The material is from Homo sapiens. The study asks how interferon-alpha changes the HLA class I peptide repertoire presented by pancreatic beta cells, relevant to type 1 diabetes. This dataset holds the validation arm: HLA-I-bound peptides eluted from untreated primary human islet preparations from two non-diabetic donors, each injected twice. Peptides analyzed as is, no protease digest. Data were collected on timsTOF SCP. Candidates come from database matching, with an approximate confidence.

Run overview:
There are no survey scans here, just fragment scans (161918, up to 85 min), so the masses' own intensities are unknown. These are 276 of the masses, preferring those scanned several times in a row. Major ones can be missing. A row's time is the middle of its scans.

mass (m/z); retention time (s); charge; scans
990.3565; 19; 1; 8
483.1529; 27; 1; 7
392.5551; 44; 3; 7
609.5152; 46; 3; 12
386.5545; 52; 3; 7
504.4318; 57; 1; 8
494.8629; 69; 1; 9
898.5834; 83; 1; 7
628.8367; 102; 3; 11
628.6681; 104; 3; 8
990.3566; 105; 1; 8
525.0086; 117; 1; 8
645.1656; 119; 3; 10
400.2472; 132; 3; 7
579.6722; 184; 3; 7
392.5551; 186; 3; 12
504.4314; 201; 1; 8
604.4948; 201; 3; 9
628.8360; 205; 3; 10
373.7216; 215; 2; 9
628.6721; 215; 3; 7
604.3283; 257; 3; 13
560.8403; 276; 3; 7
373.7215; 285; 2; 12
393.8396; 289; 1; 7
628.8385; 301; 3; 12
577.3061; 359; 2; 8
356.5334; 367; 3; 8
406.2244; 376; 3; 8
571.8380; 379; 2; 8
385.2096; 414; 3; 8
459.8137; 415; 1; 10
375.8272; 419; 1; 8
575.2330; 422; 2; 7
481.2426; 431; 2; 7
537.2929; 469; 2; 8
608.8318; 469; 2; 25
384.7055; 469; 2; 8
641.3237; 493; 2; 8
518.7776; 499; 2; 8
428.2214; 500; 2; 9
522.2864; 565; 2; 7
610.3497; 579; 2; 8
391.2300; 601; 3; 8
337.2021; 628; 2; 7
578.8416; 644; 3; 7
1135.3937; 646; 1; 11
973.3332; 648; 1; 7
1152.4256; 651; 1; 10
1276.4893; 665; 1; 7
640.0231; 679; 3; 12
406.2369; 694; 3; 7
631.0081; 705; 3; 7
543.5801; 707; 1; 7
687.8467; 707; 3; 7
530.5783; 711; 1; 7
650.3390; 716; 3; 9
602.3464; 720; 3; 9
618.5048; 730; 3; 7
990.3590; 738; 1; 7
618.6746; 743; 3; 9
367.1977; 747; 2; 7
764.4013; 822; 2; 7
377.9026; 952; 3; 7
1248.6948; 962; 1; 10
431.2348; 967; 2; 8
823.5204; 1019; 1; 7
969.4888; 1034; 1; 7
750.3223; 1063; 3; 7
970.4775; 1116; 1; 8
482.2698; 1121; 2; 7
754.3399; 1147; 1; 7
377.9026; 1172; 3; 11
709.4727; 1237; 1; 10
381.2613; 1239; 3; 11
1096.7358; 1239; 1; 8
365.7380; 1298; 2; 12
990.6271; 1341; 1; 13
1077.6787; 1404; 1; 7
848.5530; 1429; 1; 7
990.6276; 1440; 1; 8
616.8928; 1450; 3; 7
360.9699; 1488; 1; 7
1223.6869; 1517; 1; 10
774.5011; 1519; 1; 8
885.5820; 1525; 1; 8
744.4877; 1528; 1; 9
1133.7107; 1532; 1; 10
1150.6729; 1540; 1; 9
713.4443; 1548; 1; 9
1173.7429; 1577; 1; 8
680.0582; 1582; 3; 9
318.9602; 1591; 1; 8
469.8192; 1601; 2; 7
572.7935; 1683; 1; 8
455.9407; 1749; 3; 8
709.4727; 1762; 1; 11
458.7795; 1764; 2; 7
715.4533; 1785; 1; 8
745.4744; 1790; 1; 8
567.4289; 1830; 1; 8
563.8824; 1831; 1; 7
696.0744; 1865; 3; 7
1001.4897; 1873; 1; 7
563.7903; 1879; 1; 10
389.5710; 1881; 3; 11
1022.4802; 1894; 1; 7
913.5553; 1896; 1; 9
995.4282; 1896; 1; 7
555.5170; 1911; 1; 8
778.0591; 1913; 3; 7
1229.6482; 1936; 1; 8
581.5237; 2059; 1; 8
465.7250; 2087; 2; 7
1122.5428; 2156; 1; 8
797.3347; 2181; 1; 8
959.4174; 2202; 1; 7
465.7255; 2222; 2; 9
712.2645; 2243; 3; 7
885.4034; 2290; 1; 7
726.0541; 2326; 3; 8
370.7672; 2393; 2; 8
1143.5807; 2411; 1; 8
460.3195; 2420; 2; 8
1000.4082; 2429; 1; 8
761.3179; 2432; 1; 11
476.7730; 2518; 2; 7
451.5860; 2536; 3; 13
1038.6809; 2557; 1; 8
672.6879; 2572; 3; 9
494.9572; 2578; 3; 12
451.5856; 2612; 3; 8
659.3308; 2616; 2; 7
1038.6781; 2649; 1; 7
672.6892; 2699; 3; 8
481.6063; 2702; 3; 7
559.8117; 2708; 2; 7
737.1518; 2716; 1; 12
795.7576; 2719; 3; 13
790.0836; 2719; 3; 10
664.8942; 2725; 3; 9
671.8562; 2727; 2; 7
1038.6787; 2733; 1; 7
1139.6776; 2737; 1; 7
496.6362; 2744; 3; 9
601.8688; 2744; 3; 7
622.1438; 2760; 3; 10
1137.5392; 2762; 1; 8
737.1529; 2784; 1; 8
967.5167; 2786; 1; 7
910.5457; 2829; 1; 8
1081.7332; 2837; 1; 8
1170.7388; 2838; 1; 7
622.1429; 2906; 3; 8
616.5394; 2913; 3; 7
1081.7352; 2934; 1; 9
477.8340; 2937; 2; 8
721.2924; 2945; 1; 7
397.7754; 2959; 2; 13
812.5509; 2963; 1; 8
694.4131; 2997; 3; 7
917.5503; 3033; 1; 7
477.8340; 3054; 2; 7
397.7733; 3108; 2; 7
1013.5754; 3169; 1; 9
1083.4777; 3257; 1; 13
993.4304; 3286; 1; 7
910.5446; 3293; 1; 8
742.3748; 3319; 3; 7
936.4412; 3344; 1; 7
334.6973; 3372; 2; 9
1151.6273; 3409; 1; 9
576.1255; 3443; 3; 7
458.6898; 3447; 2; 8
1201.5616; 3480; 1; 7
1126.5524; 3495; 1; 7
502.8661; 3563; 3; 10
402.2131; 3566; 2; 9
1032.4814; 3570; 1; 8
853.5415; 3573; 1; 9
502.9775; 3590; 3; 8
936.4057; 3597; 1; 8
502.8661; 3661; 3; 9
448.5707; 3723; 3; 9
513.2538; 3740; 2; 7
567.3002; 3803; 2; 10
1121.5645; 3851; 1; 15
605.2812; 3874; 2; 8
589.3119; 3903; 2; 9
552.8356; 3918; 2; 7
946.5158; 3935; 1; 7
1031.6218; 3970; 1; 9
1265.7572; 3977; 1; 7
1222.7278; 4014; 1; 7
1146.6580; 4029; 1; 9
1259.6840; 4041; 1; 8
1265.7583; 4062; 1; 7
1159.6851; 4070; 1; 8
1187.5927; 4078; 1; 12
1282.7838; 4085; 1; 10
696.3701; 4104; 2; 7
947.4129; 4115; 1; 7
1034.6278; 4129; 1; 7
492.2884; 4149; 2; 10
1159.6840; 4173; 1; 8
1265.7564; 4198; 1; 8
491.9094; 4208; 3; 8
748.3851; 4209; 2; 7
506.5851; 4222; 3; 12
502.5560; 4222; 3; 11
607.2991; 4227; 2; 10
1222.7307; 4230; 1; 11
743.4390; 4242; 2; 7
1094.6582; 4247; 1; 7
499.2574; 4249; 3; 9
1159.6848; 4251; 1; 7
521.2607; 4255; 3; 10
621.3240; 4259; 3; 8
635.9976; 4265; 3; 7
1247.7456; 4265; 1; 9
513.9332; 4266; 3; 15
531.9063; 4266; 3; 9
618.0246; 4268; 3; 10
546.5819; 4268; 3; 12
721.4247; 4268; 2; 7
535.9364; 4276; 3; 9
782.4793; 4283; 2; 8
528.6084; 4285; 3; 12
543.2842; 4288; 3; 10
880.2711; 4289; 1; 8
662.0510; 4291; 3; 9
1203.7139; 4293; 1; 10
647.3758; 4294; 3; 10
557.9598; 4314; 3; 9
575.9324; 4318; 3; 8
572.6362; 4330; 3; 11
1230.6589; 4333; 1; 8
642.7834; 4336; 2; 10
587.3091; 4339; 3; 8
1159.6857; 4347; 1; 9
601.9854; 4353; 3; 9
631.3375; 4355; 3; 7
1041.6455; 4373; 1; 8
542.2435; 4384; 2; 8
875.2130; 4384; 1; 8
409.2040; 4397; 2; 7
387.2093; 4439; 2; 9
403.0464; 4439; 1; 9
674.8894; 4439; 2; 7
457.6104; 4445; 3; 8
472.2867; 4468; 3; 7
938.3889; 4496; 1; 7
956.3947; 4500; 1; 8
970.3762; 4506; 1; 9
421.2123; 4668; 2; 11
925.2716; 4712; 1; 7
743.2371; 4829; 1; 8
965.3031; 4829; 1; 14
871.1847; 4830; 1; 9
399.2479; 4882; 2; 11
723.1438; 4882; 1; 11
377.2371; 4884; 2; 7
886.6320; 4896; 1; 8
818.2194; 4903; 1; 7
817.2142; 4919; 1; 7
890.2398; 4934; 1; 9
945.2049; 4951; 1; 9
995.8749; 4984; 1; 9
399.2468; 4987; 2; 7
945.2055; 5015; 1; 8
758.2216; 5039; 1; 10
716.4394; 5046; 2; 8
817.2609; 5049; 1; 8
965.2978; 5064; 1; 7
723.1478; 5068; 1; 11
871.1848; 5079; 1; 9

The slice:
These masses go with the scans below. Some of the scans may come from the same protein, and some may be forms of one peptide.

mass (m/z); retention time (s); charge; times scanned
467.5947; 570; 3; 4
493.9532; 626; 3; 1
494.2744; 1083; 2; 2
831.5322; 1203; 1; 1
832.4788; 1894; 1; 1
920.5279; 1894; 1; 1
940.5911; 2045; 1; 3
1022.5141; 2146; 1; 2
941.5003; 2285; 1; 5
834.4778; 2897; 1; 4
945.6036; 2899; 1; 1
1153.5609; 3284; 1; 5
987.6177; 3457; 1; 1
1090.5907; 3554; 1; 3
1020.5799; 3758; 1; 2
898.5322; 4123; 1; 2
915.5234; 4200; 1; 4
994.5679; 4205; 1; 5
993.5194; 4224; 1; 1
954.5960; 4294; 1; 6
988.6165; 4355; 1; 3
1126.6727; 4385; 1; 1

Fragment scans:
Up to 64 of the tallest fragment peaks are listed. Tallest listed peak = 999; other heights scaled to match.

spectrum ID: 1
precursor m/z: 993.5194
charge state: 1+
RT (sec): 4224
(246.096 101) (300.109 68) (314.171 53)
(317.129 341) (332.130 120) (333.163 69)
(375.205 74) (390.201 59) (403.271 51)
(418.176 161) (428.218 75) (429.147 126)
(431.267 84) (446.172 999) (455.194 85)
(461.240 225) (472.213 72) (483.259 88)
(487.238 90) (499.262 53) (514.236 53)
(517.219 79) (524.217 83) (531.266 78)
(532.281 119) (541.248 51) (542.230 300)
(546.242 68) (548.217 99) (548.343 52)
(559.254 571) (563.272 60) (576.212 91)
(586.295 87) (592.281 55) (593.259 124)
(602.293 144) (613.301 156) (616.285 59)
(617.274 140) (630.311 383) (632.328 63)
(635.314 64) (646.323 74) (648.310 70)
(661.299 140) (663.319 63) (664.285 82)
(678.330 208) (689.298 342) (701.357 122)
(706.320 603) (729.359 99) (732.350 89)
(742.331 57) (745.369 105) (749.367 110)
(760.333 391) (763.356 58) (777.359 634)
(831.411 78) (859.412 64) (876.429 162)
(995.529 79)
Labelled peaks: 548.34 [y5+], 246.10 [b2+ +NM], 317.13 [b3+ +A], 446.17 [b4+ +E], 559.25 [b5+ +L], 706.32 [b6+ +F], 777.36 [b7+ +A], 876.43 [b8+ +V], 429.15 [b4-NH3+], 541.25 [b5-H2O+], 542.23 [b5-NH3+], 689.30 [b6-NH3+], 760.33 [b7-NH3+], 859.41 [b8-NH3+], 418.18 [a4+], 531.27 [a5+], 678.33 [a6+], 749.37 [a7+], 314.17 [internal-AEL], 332.13 [internal-MAE], 390.20 [internal-ELF], 431.27 [internal-LFAV], 461.24 [internal-AELF]
Proposed sequence: NMAELFAVV (high)

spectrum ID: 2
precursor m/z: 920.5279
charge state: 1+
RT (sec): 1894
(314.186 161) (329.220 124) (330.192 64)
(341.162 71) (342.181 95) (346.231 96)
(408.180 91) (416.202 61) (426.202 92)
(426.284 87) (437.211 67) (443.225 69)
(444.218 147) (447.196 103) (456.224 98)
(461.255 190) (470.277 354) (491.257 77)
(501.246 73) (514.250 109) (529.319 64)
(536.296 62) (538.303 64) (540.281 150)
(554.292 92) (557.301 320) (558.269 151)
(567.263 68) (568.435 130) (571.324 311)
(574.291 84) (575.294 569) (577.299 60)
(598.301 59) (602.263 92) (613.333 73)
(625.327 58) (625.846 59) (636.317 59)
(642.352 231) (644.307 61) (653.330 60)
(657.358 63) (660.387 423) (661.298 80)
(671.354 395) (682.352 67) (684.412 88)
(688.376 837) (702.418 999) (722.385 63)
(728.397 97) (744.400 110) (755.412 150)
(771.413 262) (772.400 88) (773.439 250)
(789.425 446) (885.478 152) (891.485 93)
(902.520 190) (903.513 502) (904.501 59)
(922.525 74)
Labelled peaks: 346.23 [y3+ +LTL], 702.42 [y7+], 773.44 [y8+ +A], 461.26 [b5+], 575.29 [b6+ +N], 688.38 [b7+ +L], 789.43 [b8+ +T], 684.41 [y7-H2O+], 443.23 [b5-H2O+], 444.22 [b5-NH3+], 557.30 [b6-H2O+], 558.27 [b6-NH3+], 671.35 [b7-NH3+], 771.41 [b8-H2O+], 772.40 [b8-NH3+], 660.39 [a7+], 902.52 [p-H2O+], 903.51 [p-NH3+], 314.19 [internal-AKGG], 342.18 [internal-GGNL], 904.50 [p-NH3+ M+1]
Proposed sequence: FAKGGNLTL (high)

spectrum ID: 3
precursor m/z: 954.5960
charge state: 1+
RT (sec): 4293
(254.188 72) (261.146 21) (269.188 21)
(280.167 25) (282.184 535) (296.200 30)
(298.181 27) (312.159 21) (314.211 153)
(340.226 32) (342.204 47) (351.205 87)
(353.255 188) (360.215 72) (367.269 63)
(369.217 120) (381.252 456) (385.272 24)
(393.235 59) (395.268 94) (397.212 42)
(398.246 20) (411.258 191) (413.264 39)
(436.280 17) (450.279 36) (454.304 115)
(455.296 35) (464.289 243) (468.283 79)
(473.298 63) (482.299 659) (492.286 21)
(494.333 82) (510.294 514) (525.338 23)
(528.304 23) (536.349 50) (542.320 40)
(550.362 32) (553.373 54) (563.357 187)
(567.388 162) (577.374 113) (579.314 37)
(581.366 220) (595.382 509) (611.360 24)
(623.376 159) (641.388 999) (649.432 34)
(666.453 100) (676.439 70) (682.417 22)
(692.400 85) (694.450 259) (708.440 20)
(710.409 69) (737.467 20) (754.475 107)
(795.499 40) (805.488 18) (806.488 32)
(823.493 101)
Labelled peaks: 261.15 [y2+ +EL], 360.22 [y3+ +V], 473.30 [y4+ +I], 641.39 [y6+ +PA], 754.48 [y7+ +L], 314.21 [b3+ +SLL], 411.26 [b4+ +P], 482.30 [b5+ +A], 595.38 [b6+ +I], 694.45 [b7+ +V], 823.49 [b8+ +E], 342.20 [y3-H2O+], 623.38 [y6-H2O+], 464.29 [b5-H2O+], 577.37 [b6-H2O+], 676.44 [b7-H2O+], 805.49 [b8-H2O+], 454.30 [a5+], 567.39 [a6+], 666.45 [a7+], 795.50 [a8+], 282.18 [internal-LPA], 381.25 [internal-PAIV], 395.27 [internal-LLPA], 510.29 [internal-PAIVE]
Proposed sequence: SLLPAIVEL (high)

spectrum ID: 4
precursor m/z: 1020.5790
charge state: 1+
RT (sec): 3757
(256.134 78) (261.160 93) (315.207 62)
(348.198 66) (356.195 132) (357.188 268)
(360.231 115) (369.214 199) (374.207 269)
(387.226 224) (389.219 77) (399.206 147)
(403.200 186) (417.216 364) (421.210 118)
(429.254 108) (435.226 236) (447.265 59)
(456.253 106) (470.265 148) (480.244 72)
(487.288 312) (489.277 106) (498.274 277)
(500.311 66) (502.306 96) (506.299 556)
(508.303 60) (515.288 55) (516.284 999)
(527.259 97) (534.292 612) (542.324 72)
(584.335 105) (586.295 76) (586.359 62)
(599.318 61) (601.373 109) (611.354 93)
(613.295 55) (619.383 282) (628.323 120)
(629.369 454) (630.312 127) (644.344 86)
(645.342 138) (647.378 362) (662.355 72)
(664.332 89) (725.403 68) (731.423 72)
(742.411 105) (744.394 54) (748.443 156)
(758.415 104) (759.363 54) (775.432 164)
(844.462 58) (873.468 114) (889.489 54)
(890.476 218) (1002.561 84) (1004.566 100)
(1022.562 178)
Labelled peaks: 374.21 [y3+ +QNL], 487.29 [y4+ +I], 586.36 [y5+ +V], 261.16 [b2+ +FL], 348.20 [b3+ +S], 435.23 [b4+ +S], 534.29 [b5+ +V], 647.38 [b6+ +I], 775.43 [b7+ +Q], 889.49 [b8+ +N], 356.20 [y3-H2O+], 470.27 [y4-NH3+], 742.41 [y7-H2O+], 417.22 [b4-H2O+], 516.28 [b5-H2O+], 629.37 [b6-H2O+], 758.42 [b7-NH3+], 506.30 [a5+], 619.38 [a6+], 1002.56 [p-H2O+], 387.23 [internal-LSSV]
Proposed sequence: FLSSVIQNL (high)

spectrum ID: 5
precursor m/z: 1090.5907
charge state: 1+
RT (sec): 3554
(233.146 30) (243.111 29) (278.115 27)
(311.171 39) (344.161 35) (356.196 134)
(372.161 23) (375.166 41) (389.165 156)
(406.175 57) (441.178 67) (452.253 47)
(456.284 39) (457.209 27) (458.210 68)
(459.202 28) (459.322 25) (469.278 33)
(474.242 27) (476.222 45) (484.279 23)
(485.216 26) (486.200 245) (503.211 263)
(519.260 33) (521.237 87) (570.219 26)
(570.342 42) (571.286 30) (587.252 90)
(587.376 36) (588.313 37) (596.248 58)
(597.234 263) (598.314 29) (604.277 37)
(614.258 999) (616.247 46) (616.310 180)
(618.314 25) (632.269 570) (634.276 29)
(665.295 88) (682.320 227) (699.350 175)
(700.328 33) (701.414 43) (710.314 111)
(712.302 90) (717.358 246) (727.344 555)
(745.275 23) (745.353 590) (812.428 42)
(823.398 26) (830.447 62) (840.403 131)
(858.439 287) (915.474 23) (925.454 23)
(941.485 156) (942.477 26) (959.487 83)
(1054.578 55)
Labelled peaks: 233.15 [y2+ +TI], 459.32 [y4+ +IL], 587.38 [y5+ +Q], 701.41 [y6+ +N], 632.27 [b5+], 745.35 [b6+ +I], 858.44 [b7+ +L], 959.49 [b8+ +T], 570.34 [y5-NH3+], 486.20 [b4-H2O+], 614.26 [b5-H2O+], 727.34 [b6-H2O+], 941.49 [b8-H2O+], 604.28 [a5+], 717.36 [a6+], 830.45 [a7+], 243.11 [internal-NQ], 278.12 [internal-YN], 356.20 [internal-NQI], 375.17 [internal-PYN], 406.18 [internal-YNQ], 456.28 [internal-QILT], 469.28 [internal-NQIL], 519.26 [internal-YNQI], 616.31 [internal-PYNQI], 942.48 [b8-H2O+ M+1]
Proposed sequence: EPYNQILTI (high)

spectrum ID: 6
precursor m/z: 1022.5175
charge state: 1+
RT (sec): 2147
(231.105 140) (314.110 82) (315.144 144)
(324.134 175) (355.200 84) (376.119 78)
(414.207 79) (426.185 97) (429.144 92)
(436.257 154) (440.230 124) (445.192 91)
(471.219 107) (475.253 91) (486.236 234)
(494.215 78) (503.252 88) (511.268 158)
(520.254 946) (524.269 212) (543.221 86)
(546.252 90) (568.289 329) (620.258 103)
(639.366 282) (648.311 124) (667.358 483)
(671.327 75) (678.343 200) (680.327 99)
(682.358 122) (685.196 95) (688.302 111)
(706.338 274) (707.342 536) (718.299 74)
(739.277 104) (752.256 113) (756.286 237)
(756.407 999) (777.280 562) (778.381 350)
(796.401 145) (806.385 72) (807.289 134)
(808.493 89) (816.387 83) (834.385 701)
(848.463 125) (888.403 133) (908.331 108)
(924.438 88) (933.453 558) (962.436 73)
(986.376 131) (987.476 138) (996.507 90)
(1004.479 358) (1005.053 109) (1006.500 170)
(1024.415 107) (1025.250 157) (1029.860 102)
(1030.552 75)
Labelled peaks: 503.25 [y4+], 756.41 [y7+ +GPV], 324.13 [b3+ +HEG], 520.25 [b5+ +PV], 706.34 [b6+ +W], 834.39 [b7+ +Q], 933.45 [b8+ +V], 486.24 [y4-NH3+], 682.36 [y6-NH3+], 688.30 [b6-H2O+], 816.39 [b7-H2O+], 678.34 [a6+], 1004.48 [p-H2O+], 440.23 [internal-GPVW], 511.27 [internal-PVWQ]
Proposed sequence: HEGPVWQVA (high)

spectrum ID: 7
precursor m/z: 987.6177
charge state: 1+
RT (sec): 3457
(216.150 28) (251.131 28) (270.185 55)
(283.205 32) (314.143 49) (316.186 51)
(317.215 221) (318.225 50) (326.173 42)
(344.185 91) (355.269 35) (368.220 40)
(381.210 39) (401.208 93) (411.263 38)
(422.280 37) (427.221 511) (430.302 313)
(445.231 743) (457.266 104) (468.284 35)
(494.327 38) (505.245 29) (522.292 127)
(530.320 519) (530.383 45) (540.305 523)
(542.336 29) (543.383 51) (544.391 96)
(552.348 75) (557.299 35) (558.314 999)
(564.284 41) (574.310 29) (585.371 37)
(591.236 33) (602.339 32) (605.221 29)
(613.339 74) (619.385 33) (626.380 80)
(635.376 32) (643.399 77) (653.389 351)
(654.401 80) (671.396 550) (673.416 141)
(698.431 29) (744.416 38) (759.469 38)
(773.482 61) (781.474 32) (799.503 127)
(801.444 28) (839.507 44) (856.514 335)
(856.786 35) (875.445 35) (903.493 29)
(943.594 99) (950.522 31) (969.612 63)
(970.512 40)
Labelled peaks: 317.22 [y3+ +KGL], 430.30 [y4+ +L], 543.38 [y5+ +I], 773.48 [y7+ +TE], 316.19 [b3+ +TLT], 445.23 [b4+ +E], 558.31 [b5+ +I], 671.40 [b6+ +L], 799.50 [b7+ +K], 856.51 [b8+ +G], 427.22 [b4-H2O+], 540.31 [b5-H2O+], 653.39 [b6-H2O+], 781.47 [b7-H2O+], 530.32 [a5+], 643.40 [a6+], 969.61 [p-H2O+], 326.17 [internal-LTE-H2O], 344.19 [internal-LTE], 355.27 [internal-ILK], 457.27 [internal-LTEI], 654.40 [b6-H2O+ M+1]
Proposed sequence: TLTEILKGL (high)

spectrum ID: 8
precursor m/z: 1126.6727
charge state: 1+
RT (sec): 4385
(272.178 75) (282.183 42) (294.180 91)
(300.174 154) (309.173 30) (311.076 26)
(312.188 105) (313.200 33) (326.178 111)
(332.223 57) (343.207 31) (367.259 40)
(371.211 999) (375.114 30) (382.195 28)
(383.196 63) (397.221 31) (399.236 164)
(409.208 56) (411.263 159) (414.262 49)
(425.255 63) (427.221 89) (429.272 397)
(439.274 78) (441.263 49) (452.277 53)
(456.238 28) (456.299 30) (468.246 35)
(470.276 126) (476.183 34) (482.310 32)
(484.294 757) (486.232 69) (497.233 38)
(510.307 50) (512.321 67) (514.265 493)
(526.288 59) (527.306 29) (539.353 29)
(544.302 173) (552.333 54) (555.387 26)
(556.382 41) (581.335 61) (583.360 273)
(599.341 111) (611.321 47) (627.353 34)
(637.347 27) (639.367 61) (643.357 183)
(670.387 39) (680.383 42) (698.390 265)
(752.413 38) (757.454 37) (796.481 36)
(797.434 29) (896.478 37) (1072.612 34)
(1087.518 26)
Labelled peaks: 332.22 [y3+ +LTV], 429.27 [y4+ +P], 544.30 [y5+ +D], 643.36 [y6+ +V], 371.21 [b3+ +ALW], 484.29 [b4+ +L], 583.36 [b5+ +V], 698.39 [b6+ +D], 411.26 [y4-H2O+], 526.29 [y5-H2O+], 680.38 [b6-H2O+], 343.21 [a3+], 456.30 [a4+], 670.39 [a6+], 272.18 [internal-LW-CO], 294.18 [internal-PLT-H2O], 300.17 [internal-LW], 312.19 [internal-PLT], 326.18 [internal-DPL], 399.24 [internal-WLV], 427.22 [internal-DPLT], 512.32 [internal-LWLV], 514.27 [internal-WLVD]
Proposed sequence: ALWLVDPLTV (high)

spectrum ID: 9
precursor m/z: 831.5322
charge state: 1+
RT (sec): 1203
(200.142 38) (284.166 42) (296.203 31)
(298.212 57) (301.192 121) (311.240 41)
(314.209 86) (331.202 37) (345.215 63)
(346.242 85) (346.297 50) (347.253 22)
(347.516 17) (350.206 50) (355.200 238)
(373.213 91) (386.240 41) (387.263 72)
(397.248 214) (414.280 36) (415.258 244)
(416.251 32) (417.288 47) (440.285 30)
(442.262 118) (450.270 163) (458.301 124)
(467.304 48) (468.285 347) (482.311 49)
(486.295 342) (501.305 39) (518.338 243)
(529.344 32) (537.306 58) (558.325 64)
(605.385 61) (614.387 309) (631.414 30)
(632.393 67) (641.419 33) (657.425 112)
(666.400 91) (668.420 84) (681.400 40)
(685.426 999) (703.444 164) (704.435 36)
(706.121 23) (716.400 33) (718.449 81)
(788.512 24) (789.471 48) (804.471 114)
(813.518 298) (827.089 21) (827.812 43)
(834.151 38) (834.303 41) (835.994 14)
Labelled peaks: 346.24 [y3+ +KAK], 417.29 [y4+ +A], 518.34 [y5+ +T], 631.41 [y6+ +I], 718.45 [y7+ +S], 314.21 [b3+ +LSI], 415.26 [b4+ +T], 486.30 [b5+ +A], 614.39 [b6+ +K], 685.43 [b7+ +A], 200.14 [y2-H2O+], 501.31 [y5-NH3+], 397.25 [b4-H2O+], 468.29 [b5-H2O+], 387.26 [a4+], 458.30 [a5+], 657.43 [a7+], 813.52 [p-H2O+], 301.19 [internal-TAK], 373.21 [internal-SITA], 414.28 [internal-ITAK]
Proposed sequence: LSITAKAK (high)

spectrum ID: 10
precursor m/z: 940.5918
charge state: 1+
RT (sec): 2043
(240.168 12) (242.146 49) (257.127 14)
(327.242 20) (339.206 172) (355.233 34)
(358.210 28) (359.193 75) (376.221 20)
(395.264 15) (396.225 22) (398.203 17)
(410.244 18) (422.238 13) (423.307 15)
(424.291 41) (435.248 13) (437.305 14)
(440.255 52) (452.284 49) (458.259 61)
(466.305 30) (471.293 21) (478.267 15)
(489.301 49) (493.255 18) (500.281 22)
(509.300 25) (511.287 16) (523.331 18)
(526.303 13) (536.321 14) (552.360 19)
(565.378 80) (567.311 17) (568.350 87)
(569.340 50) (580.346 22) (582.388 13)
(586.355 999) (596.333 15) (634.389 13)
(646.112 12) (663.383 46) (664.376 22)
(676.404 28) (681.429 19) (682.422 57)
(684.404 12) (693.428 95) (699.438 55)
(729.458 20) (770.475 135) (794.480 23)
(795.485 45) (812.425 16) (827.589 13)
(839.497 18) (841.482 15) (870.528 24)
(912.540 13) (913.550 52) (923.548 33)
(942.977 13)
Labelled peaks: 376.22 [y3+ +QTK], 489.30 [y4+ +L], 586.36 [y5+ +P], 699.44 [y6+ +L], 770.48 [y7+ +A], 242.15 [b3+ +AVA], 355.23 [b4+ +L], 452.28 [b5+ +P], 693.43 [b7+ +LQ], 794.48 [b8+ +T], 358.21 [y3-H2O+], 471.29 [y4-H2O+], 568.35 [y5-H2O+], 681.43 [y6-H2O+], 676.40 [b7-NH3+], 327.24 [a4+], 424.29 [a5+], 923.55 [p-NH3+], 339.21 [internal-PLQ], 395.26 [internal-ALPL], 440.26 [internal-PLQT]
Proposed sequence: AVALPLQTK (high)

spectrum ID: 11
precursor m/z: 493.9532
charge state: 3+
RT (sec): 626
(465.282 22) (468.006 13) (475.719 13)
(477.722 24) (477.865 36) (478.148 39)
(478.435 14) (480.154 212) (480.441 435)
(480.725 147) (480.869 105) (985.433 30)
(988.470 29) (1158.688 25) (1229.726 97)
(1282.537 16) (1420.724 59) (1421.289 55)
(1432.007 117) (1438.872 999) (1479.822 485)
Labelled peaks: 1158.69 [y9+], 1229.73 [y10+ +A], 1479.82 [p+]
Proposed sequence: SYAIKKKDELER (low)

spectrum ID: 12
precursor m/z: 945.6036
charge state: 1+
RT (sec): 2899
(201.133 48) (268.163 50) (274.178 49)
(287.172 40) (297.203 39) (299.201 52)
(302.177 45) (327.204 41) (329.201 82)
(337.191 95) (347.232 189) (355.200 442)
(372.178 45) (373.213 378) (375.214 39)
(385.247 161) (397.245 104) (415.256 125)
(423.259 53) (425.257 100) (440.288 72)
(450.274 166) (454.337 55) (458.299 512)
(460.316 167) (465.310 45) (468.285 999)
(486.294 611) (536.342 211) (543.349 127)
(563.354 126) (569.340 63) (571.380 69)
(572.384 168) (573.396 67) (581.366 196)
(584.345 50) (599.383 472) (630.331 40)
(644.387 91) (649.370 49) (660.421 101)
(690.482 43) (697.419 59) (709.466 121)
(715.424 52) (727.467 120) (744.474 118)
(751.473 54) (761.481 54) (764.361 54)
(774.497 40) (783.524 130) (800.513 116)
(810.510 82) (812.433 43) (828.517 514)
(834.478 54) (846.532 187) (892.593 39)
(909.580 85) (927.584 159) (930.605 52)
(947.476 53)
Labelled peaks: 347.23 [y3+ +KTV], 460.32 [y4+ +L], 573.40 [y5+ +L], 660.42 [y6+ +S], 761.48 [y7+ +T], 373.21 [b4+], 486.29 [b5+ +L], 599.38 [b6+ +L], 727.47 [b7+ +K], 828.52 [b8+ +T], 744.47 [y7-NH3+], 355.20 [b4-H2O+], 468.29 [b5-H2O+], 581.37 [b6-H2O+], 709.47 [b7-H2O+], 810.51 [b8-H2O+], 458.30 [a5+], 571.38 [a6+], 927.58 [p-H2O+], 302.18 [internal-LTS], 415.26 [internal-LTSL]
Proposed sequence: ALTSLLKTV (high)

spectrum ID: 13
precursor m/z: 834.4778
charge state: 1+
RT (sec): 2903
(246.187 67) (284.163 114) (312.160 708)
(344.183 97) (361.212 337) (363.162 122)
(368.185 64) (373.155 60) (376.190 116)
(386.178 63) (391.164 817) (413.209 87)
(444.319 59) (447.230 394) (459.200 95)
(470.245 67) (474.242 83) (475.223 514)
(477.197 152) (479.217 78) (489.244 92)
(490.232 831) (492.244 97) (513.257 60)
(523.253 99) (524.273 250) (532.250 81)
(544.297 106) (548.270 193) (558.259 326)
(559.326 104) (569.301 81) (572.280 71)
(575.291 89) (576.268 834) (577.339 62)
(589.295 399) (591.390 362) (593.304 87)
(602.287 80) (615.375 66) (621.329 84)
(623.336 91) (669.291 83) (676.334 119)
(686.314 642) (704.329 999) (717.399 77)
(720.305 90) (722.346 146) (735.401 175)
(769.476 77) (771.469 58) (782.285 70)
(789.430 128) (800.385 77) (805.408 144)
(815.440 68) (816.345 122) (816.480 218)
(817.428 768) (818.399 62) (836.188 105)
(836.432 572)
Labelled peaks: 246.19 [y2+ +KV], 444.32 [y4+ +VV], 591.39 [y5+ +F], 391.16 [b4+], 490.23 [b5+ +V], 589.30 [b6+ +V], 717.40 [b7+ +K], 373.16 [b4-H2O+]
Proposed sequence: GEGFVVKV (medium); FENVVKV (very low); FDQVVKV (very low)

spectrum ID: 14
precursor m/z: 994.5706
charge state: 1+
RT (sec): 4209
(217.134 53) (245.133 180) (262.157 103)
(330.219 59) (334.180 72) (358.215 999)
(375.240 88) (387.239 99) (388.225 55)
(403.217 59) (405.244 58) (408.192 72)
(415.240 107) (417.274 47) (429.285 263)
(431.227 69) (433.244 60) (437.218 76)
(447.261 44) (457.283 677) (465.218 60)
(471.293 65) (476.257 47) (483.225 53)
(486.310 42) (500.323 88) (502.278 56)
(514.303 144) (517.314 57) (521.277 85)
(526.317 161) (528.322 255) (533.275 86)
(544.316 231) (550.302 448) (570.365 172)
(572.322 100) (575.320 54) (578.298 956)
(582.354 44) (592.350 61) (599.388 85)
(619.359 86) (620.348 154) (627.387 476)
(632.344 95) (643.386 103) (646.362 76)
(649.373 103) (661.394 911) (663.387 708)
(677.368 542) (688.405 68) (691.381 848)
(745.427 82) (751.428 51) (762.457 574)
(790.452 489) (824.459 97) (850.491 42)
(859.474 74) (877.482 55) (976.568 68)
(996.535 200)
Labelled peaks: 417.27 [y4+], 661.39 [y6+ +PF], 824.46 [y7+ +Y], 334.18 [b3+ +IGY], 431.23 [b4+ +P], 578.30 [b5+ +F], 691.38 [b6+ +L], 790.45 [b7+ +V], 877.48 [b8+ +S], 643.39 [y6-H2O+], 859.47 [b8-H2O+], 550.30 [a5+], 663.39 [a6+], 762.46 [a7+], 976.57 [p-H2O+], 358.22 [internal-PFL], 408.19 [internal-YPF], 447.26 [internal-FLVS], 457.28 [internal-PFLV], 465.22 [internal-GYPF], 521.28 [internal-YPFL], 544.32 [internal-PFLVS]
Proposed sequence: IGYPFLVSV (fairly high)

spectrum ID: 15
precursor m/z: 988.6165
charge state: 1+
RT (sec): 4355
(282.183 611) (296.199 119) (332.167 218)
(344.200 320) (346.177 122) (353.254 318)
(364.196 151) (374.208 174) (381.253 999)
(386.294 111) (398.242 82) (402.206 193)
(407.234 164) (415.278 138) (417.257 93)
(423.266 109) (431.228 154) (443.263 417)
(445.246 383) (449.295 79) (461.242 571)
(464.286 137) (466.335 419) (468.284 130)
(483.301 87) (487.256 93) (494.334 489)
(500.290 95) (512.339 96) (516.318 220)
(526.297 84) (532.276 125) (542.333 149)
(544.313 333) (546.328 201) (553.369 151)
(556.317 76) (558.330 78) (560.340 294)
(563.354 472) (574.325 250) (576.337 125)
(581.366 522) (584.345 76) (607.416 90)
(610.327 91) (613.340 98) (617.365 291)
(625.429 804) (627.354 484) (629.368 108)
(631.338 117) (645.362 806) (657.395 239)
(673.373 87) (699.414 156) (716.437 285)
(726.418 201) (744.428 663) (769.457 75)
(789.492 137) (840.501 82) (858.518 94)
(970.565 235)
Labelled peaks: 625.43 [y6+], 364.20 [b3+ +SLY], 461.24 [b4+ +P], 574.33 [b5+ +I], 645.36 [b6+ +A], 744.43 [b7+ +V], 556.32 [b5-H2O+], 627.35 [b6-H2O+], 726.42 [b7-H2O+], 546.33 [a5+], 617.37 [a6+], 716.44 [a7+], 282.18 [internal-PIA], 374.21 [internal-LYP], 381.25 [internal-PIAV], 445.25 [internal-YPIA], 494.33 [internal-PIAVL]
Proposed sequence: SLYPIAVLI (high)

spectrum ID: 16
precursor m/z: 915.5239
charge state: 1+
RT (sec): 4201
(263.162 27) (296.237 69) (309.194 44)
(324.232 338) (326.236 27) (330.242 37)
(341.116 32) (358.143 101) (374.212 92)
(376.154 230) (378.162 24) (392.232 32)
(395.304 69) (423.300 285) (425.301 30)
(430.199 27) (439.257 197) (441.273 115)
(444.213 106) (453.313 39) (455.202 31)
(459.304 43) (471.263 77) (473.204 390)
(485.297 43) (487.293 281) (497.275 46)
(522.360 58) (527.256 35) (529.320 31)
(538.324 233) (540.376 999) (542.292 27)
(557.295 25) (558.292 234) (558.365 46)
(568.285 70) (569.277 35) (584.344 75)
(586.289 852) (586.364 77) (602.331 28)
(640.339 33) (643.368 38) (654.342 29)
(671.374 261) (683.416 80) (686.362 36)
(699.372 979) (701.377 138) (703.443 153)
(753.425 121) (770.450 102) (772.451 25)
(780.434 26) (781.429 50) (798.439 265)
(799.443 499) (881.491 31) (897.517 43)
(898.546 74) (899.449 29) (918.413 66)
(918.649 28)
Labelled peaks: 330.24 [y3+ +LVV], 540.38 [y5+ +PL], 703.44 [y6+ +Y], 376.15 [b3+ +DPY], 473.20 [b4+ +P], 586.29 [b5+ +L], 699.37 [b6+ +L], 798.44 [b7+ +V], 455.20 [b4-H2O+], 568.29 [b5-H2O+], 780.43 [b7-H2O+], 558.29 [a5+], 671.37 [a6+], 770.45 [a7+], 897.52 [p-H2O+], 324.23 [internal-PLL], 374.21 [internal-YPL], 423.30 [internal-PLLV], 471.26 [internal-PYPL], 487.29 [internal-YPLL], 584.34 [internal-PYPLL], 683.42 [internal-PYPLLV]
Proposed sequence: DPYPLLVV (high)

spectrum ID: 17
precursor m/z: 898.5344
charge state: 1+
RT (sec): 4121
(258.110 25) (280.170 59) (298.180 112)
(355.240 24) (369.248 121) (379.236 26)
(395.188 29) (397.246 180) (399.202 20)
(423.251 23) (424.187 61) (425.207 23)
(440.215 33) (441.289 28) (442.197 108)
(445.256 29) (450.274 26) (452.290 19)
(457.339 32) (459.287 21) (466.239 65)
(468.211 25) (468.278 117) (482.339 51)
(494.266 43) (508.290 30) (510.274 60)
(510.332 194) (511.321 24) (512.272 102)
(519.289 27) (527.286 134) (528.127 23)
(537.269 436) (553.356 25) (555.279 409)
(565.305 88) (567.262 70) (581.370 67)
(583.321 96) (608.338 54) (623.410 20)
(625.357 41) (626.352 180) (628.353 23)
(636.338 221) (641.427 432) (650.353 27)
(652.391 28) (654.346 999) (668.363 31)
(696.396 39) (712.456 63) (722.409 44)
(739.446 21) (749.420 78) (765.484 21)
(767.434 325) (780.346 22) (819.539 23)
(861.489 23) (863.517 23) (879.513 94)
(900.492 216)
Labelled peaks: 457.34 [y4+], 641.43 [y6+ +PS], 712.46 [y7+ +A], 258.11 [b3+ +DAA], 442.20 [b5+ +PS], 555.28 [b6+ +L], 654.35 [b7+ +V], 767.43 [b8+ +L], 623.41 [y6-H2O+], 765.48 [y8-H2O+], 424.19 [b5-H2O+], 537.27 [b6-H2O+], 636.34 [b7-H2O+], 749.42 [b8-H2O+], 527.29 [a6+], 626.35 [a7+], 739.45 [a8+], 280.17 [internal-PSL-H2O], 298.18 [internal-PSL], 397.25 [internal-PSLV], 510.33 [internal-PSLVL]
Proposed sequence: DAAPSLVLI (high)

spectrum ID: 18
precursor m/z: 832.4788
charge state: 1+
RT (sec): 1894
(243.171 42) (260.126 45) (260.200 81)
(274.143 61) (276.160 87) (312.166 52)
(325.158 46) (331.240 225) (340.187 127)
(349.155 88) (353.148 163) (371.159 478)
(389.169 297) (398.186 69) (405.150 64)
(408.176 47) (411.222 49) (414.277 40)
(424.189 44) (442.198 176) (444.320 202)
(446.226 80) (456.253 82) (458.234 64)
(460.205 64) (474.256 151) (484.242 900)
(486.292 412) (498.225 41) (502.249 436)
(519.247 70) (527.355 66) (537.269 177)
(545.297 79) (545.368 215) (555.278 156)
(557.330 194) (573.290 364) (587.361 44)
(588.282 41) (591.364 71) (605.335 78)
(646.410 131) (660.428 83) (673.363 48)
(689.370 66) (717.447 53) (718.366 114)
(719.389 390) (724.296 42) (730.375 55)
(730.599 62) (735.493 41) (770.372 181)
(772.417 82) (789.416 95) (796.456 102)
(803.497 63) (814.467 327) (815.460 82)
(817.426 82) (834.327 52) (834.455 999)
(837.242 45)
Labelled peaks: 260.20 [y2+ +KI], 331.24 [y3+ +A], 444.32 [y4+ +I], 545.37 [y5+ +T], 646.41 [y6+ +T], 717.45 [y7+ +A], 389.17 [b4+], 502.25 [b5+ +I], 573.29 [b6+ +A], 527.36 [y5-H2O+], 371.16 [b4-H2O+], 484.24 [b5-H2O+], 555.28 [b6-H2O+], 260.13 [a3+], 474.26 [a5+], 545.30 [a6+], 814.47 [p-H2O+], 815.46 [p-NH3+], 274.14 [internal-ATT], 414.28 [internal-TIAK]
Proposed sequence: DATTIAKI (fairly high); DATTAIIK (very low)

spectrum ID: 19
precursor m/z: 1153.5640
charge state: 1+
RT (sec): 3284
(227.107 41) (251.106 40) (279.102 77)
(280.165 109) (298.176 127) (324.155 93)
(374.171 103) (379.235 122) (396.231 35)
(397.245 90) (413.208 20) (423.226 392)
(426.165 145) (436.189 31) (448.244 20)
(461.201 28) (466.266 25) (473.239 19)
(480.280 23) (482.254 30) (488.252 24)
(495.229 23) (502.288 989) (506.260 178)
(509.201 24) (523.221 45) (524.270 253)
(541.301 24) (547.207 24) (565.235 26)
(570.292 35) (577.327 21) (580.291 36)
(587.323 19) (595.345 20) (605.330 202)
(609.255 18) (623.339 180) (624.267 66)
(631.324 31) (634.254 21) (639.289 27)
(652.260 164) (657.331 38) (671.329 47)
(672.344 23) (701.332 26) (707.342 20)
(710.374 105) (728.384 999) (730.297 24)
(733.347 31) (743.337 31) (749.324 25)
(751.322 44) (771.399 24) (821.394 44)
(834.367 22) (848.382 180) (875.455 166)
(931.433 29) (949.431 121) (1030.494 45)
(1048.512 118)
Labelled peaks: 502.29 [y5+], 631.32 [y6+ +E], 728.38 [y7+ +P], 875.46 [y8+ +F], 279.10 [b2+ +DY], 426.17 [b3+ +F], 523.22 [b4+ +P], 652.26 [b5+ +E], 749.32 [b6+ +P], 848.38 [b7+ +V], 949.43 [b8+ +T], 1048.51 [b9+ +V], 710.37 [y7-H2O+], 634.25 [b5-H2O+], 931.43 [b8-H2O+], 1030.49 [b9-H2O+], 251.11 [a2+], 495.23 [a4+], 624.27 [a5+], 227.11 [internal-PE], 280.17 [internal-PVT-H2O], 298.18 [internal-PVT], 324.16 [internal-PEP], 374.17 [internal-FPE], 397.25 [internal-PVTV], 423.23 [internal-PEPV], 524.27 [internal-PEPVT], 623.34 [internal-PEPVTV]
Proposed sequence: DYFPEPVTVS (high)

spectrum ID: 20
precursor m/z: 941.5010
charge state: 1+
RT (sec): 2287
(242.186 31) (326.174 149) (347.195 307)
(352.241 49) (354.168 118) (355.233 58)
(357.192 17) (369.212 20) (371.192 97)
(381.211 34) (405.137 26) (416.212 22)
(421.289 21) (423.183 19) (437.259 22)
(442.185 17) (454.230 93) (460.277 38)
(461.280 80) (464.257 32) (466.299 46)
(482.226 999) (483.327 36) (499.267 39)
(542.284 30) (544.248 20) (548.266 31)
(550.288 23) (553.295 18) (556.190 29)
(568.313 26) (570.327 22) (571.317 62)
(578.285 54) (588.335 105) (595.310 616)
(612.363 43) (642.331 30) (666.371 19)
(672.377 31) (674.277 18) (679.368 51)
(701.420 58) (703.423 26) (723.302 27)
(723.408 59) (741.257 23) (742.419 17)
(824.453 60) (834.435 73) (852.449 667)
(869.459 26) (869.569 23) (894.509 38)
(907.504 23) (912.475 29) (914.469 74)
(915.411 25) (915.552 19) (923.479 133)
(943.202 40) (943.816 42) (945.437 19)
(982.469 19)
Labelled peaks: 347.20 [y3+ +KEA], 460.28 [y4+ +L], 588.34 [y5+ +Q], 701.42 [y6+ +I], 354.17 [b3+ +(-17.03)-QEI], 482.23 [b4+ +Q], 595.31 [b5+ +L], 723.41 [b6+ +K], 852.45 [b7+ +E], 570.33 [y5-H2O+], 571.32 [y5-NH3+], 578.29 [b5-NH3+], 834.44 [b7-H2O+], 326.17 [a3+], 454.23 [a4+], 824.45 [a7+], 923.48 [p-H2O+], 242.19 [internal-LK], 355.23 [internal-IQL], 371.19 [internal-EIQ], 483.33 [internal-IQLK]
Proposed sequence: (-17.03)-QEIQLKEA (high)

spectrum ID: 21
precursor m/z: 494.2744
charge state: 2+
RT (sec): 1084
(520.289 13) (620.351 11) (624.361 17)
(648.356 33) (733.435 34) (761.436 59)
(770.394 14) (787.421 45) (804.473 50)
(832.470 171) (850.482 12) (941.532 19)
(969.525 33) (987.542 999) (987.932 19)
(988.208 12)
Labelled peaks: 624.36 [y5+], 787.42 [y6+ +Y], 520.29 [b4+], 648.36 [b5+ +Q], 761.44 [b6+ +L], 832.47 [b7+ +A], 770.39 [y6-NH3+], 620.35 [a5+], 733.44 [a6+], 804.47 [a7+], 987.54 [p+]
Proposed sequence: SLYRQLAH (high)

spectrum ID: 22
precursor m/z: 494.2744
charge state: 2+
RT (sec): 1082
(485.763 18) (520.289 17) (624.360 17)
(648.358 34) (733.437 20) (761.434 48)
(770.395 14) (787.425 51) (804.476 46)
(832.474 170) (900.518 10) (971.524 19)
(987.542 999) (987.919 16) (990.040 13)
Same precursor as scan 21 and at about the same time. Shared peaks include scan 21's b4+, b5+, b6+, b7+, y5+ and y6+.
Labelled peaks: 624.36 [y5+], 787.43 [y6+ +Y], 900.52 [y7+ +L], 520.29 [b4+], 648.36 [b5+ +Q], 761.43 [b6+ +L], 832.47 [b7+ +A], 770.40 [y6-NH3+], 733.44 [a6+], 804.48 [a7+], 485.76 [p-NH3++], 987.54 [p+]
Proposed sequence: SLYRQLAH (high)

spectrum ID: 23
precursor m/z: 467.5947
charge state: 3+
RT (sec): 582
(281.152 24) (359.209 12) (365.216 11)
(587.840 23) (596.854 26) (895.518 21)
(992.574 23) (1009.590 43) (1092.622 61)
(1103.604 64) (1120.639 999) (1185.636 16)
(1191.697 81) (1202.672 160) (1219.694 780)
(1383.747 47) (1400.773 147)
Labelled peaks: 281.15 [y2+ +VY], 895.52 [b8+], 992.57 [b9+ +P], 1120.64 [b10+ +Q], 1219.69 [b11+ +V], 1103.60 [b10-NH3+], 1202.67 [b11-NH3+], 1092.62 [a10+], 1191.70 [a11+], 1400.77 [p+]
Proposed sequence: KAKGQPREPQVY (fairly high)

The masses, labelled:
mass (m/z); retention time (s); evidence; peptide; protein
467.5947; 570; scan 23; KAKGQPREPQVY; Immunoglobulin gamma-1 heavy chain (P0DOX5) (or a close relative)
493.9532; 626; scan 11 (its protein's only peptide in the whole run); SYAIKKKDELER (uncertain); RPS5, if the peptide is right (rests on one peptide)
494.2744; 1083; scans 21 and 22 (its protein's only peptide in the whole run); SLYRQLAH; SERPINA1 (rests on one peptide)
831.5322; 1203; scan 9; LSITAKAK; PSMD1
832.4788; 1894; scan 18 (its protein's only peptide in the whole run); DATTIAKI; PIK3CG (rests on one peptide)
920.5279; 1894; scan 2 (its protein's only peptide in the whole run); FAKGGNLTL; SH3YL1 (rests on one peptide)
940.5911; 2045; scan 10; AVALPLQTK; PLRG1
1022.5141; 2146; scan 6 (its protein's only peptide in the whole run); HEGPVWQVA; SEC13 (rests on one peptide)
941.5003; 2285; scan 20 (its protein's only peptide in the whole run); (-17.03)-QEIQLKEA; TPM3 (or a close relative) (rests on one peptide)
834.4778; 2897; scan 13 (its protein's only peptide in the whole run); GEGFVVKV (uncertain); HNRNPH1, if the peptide is right (rests on one peptide)
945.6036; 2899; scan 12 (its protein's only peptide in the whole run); ALTSLLKTV; AP1G1 (rests on one peptide)
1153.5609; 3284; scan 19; DYFPEPVTVS; Immunoglobulin gamma-1 heavy chain (P0DOX5) (or a close relative)
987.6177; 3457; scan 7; TLTEILKGL; SERPINA3
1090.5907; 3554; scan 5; EPYNQILTI; MGAM2
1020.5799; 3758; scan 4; FLSSVIQNL; PSMD1
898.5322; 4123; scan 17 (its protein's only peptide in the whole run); DAAPSLVLI; ZNF408 (rests on one peptide)
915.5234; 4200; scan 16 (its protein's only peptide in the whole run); DPYPLLVV; PANK3 (rests on one peptide)
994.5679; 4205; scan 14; IGYPFLVSV; USP19
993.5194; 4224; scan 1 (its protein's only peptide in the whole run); NMAELFAVV; VPS28 (rests on one peptide)
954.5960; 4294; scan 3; SLLPAIVEL; PPP2R1A (or a close relative)
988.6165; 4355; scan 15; SLYPIAVLI; PPP2R1A (or a close relative)
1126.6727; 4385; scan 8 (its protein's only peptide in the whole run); ALWLVDPLTV; SLC33A1 (rests on one peptide)

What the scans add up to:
- Scans 3 and 15: 2 peptides of Serine/threonine-protein phosphatase 2A 65 kDa regulatory subunit A alpha isoform (PPP2R1A, P30153). These scans cover residues 9-17 and 403-411 of its 589 residues. Each could also come from a close relative.
- Scans 4 and 9: 2 peptides of 26S proteasome non-ATPase regulatory subunit 1 (PSMD1, Q99460). These scans cover residues 260-268 and 833-840 of its 953 residues.
- Scans 19 and 23: 2 peptides of Immunoglobulin gamma-1 heavy chain (P0DOX5). These scans cover residues 150-159 and 340-351 of its 449 residues. Each could also come from a close relative.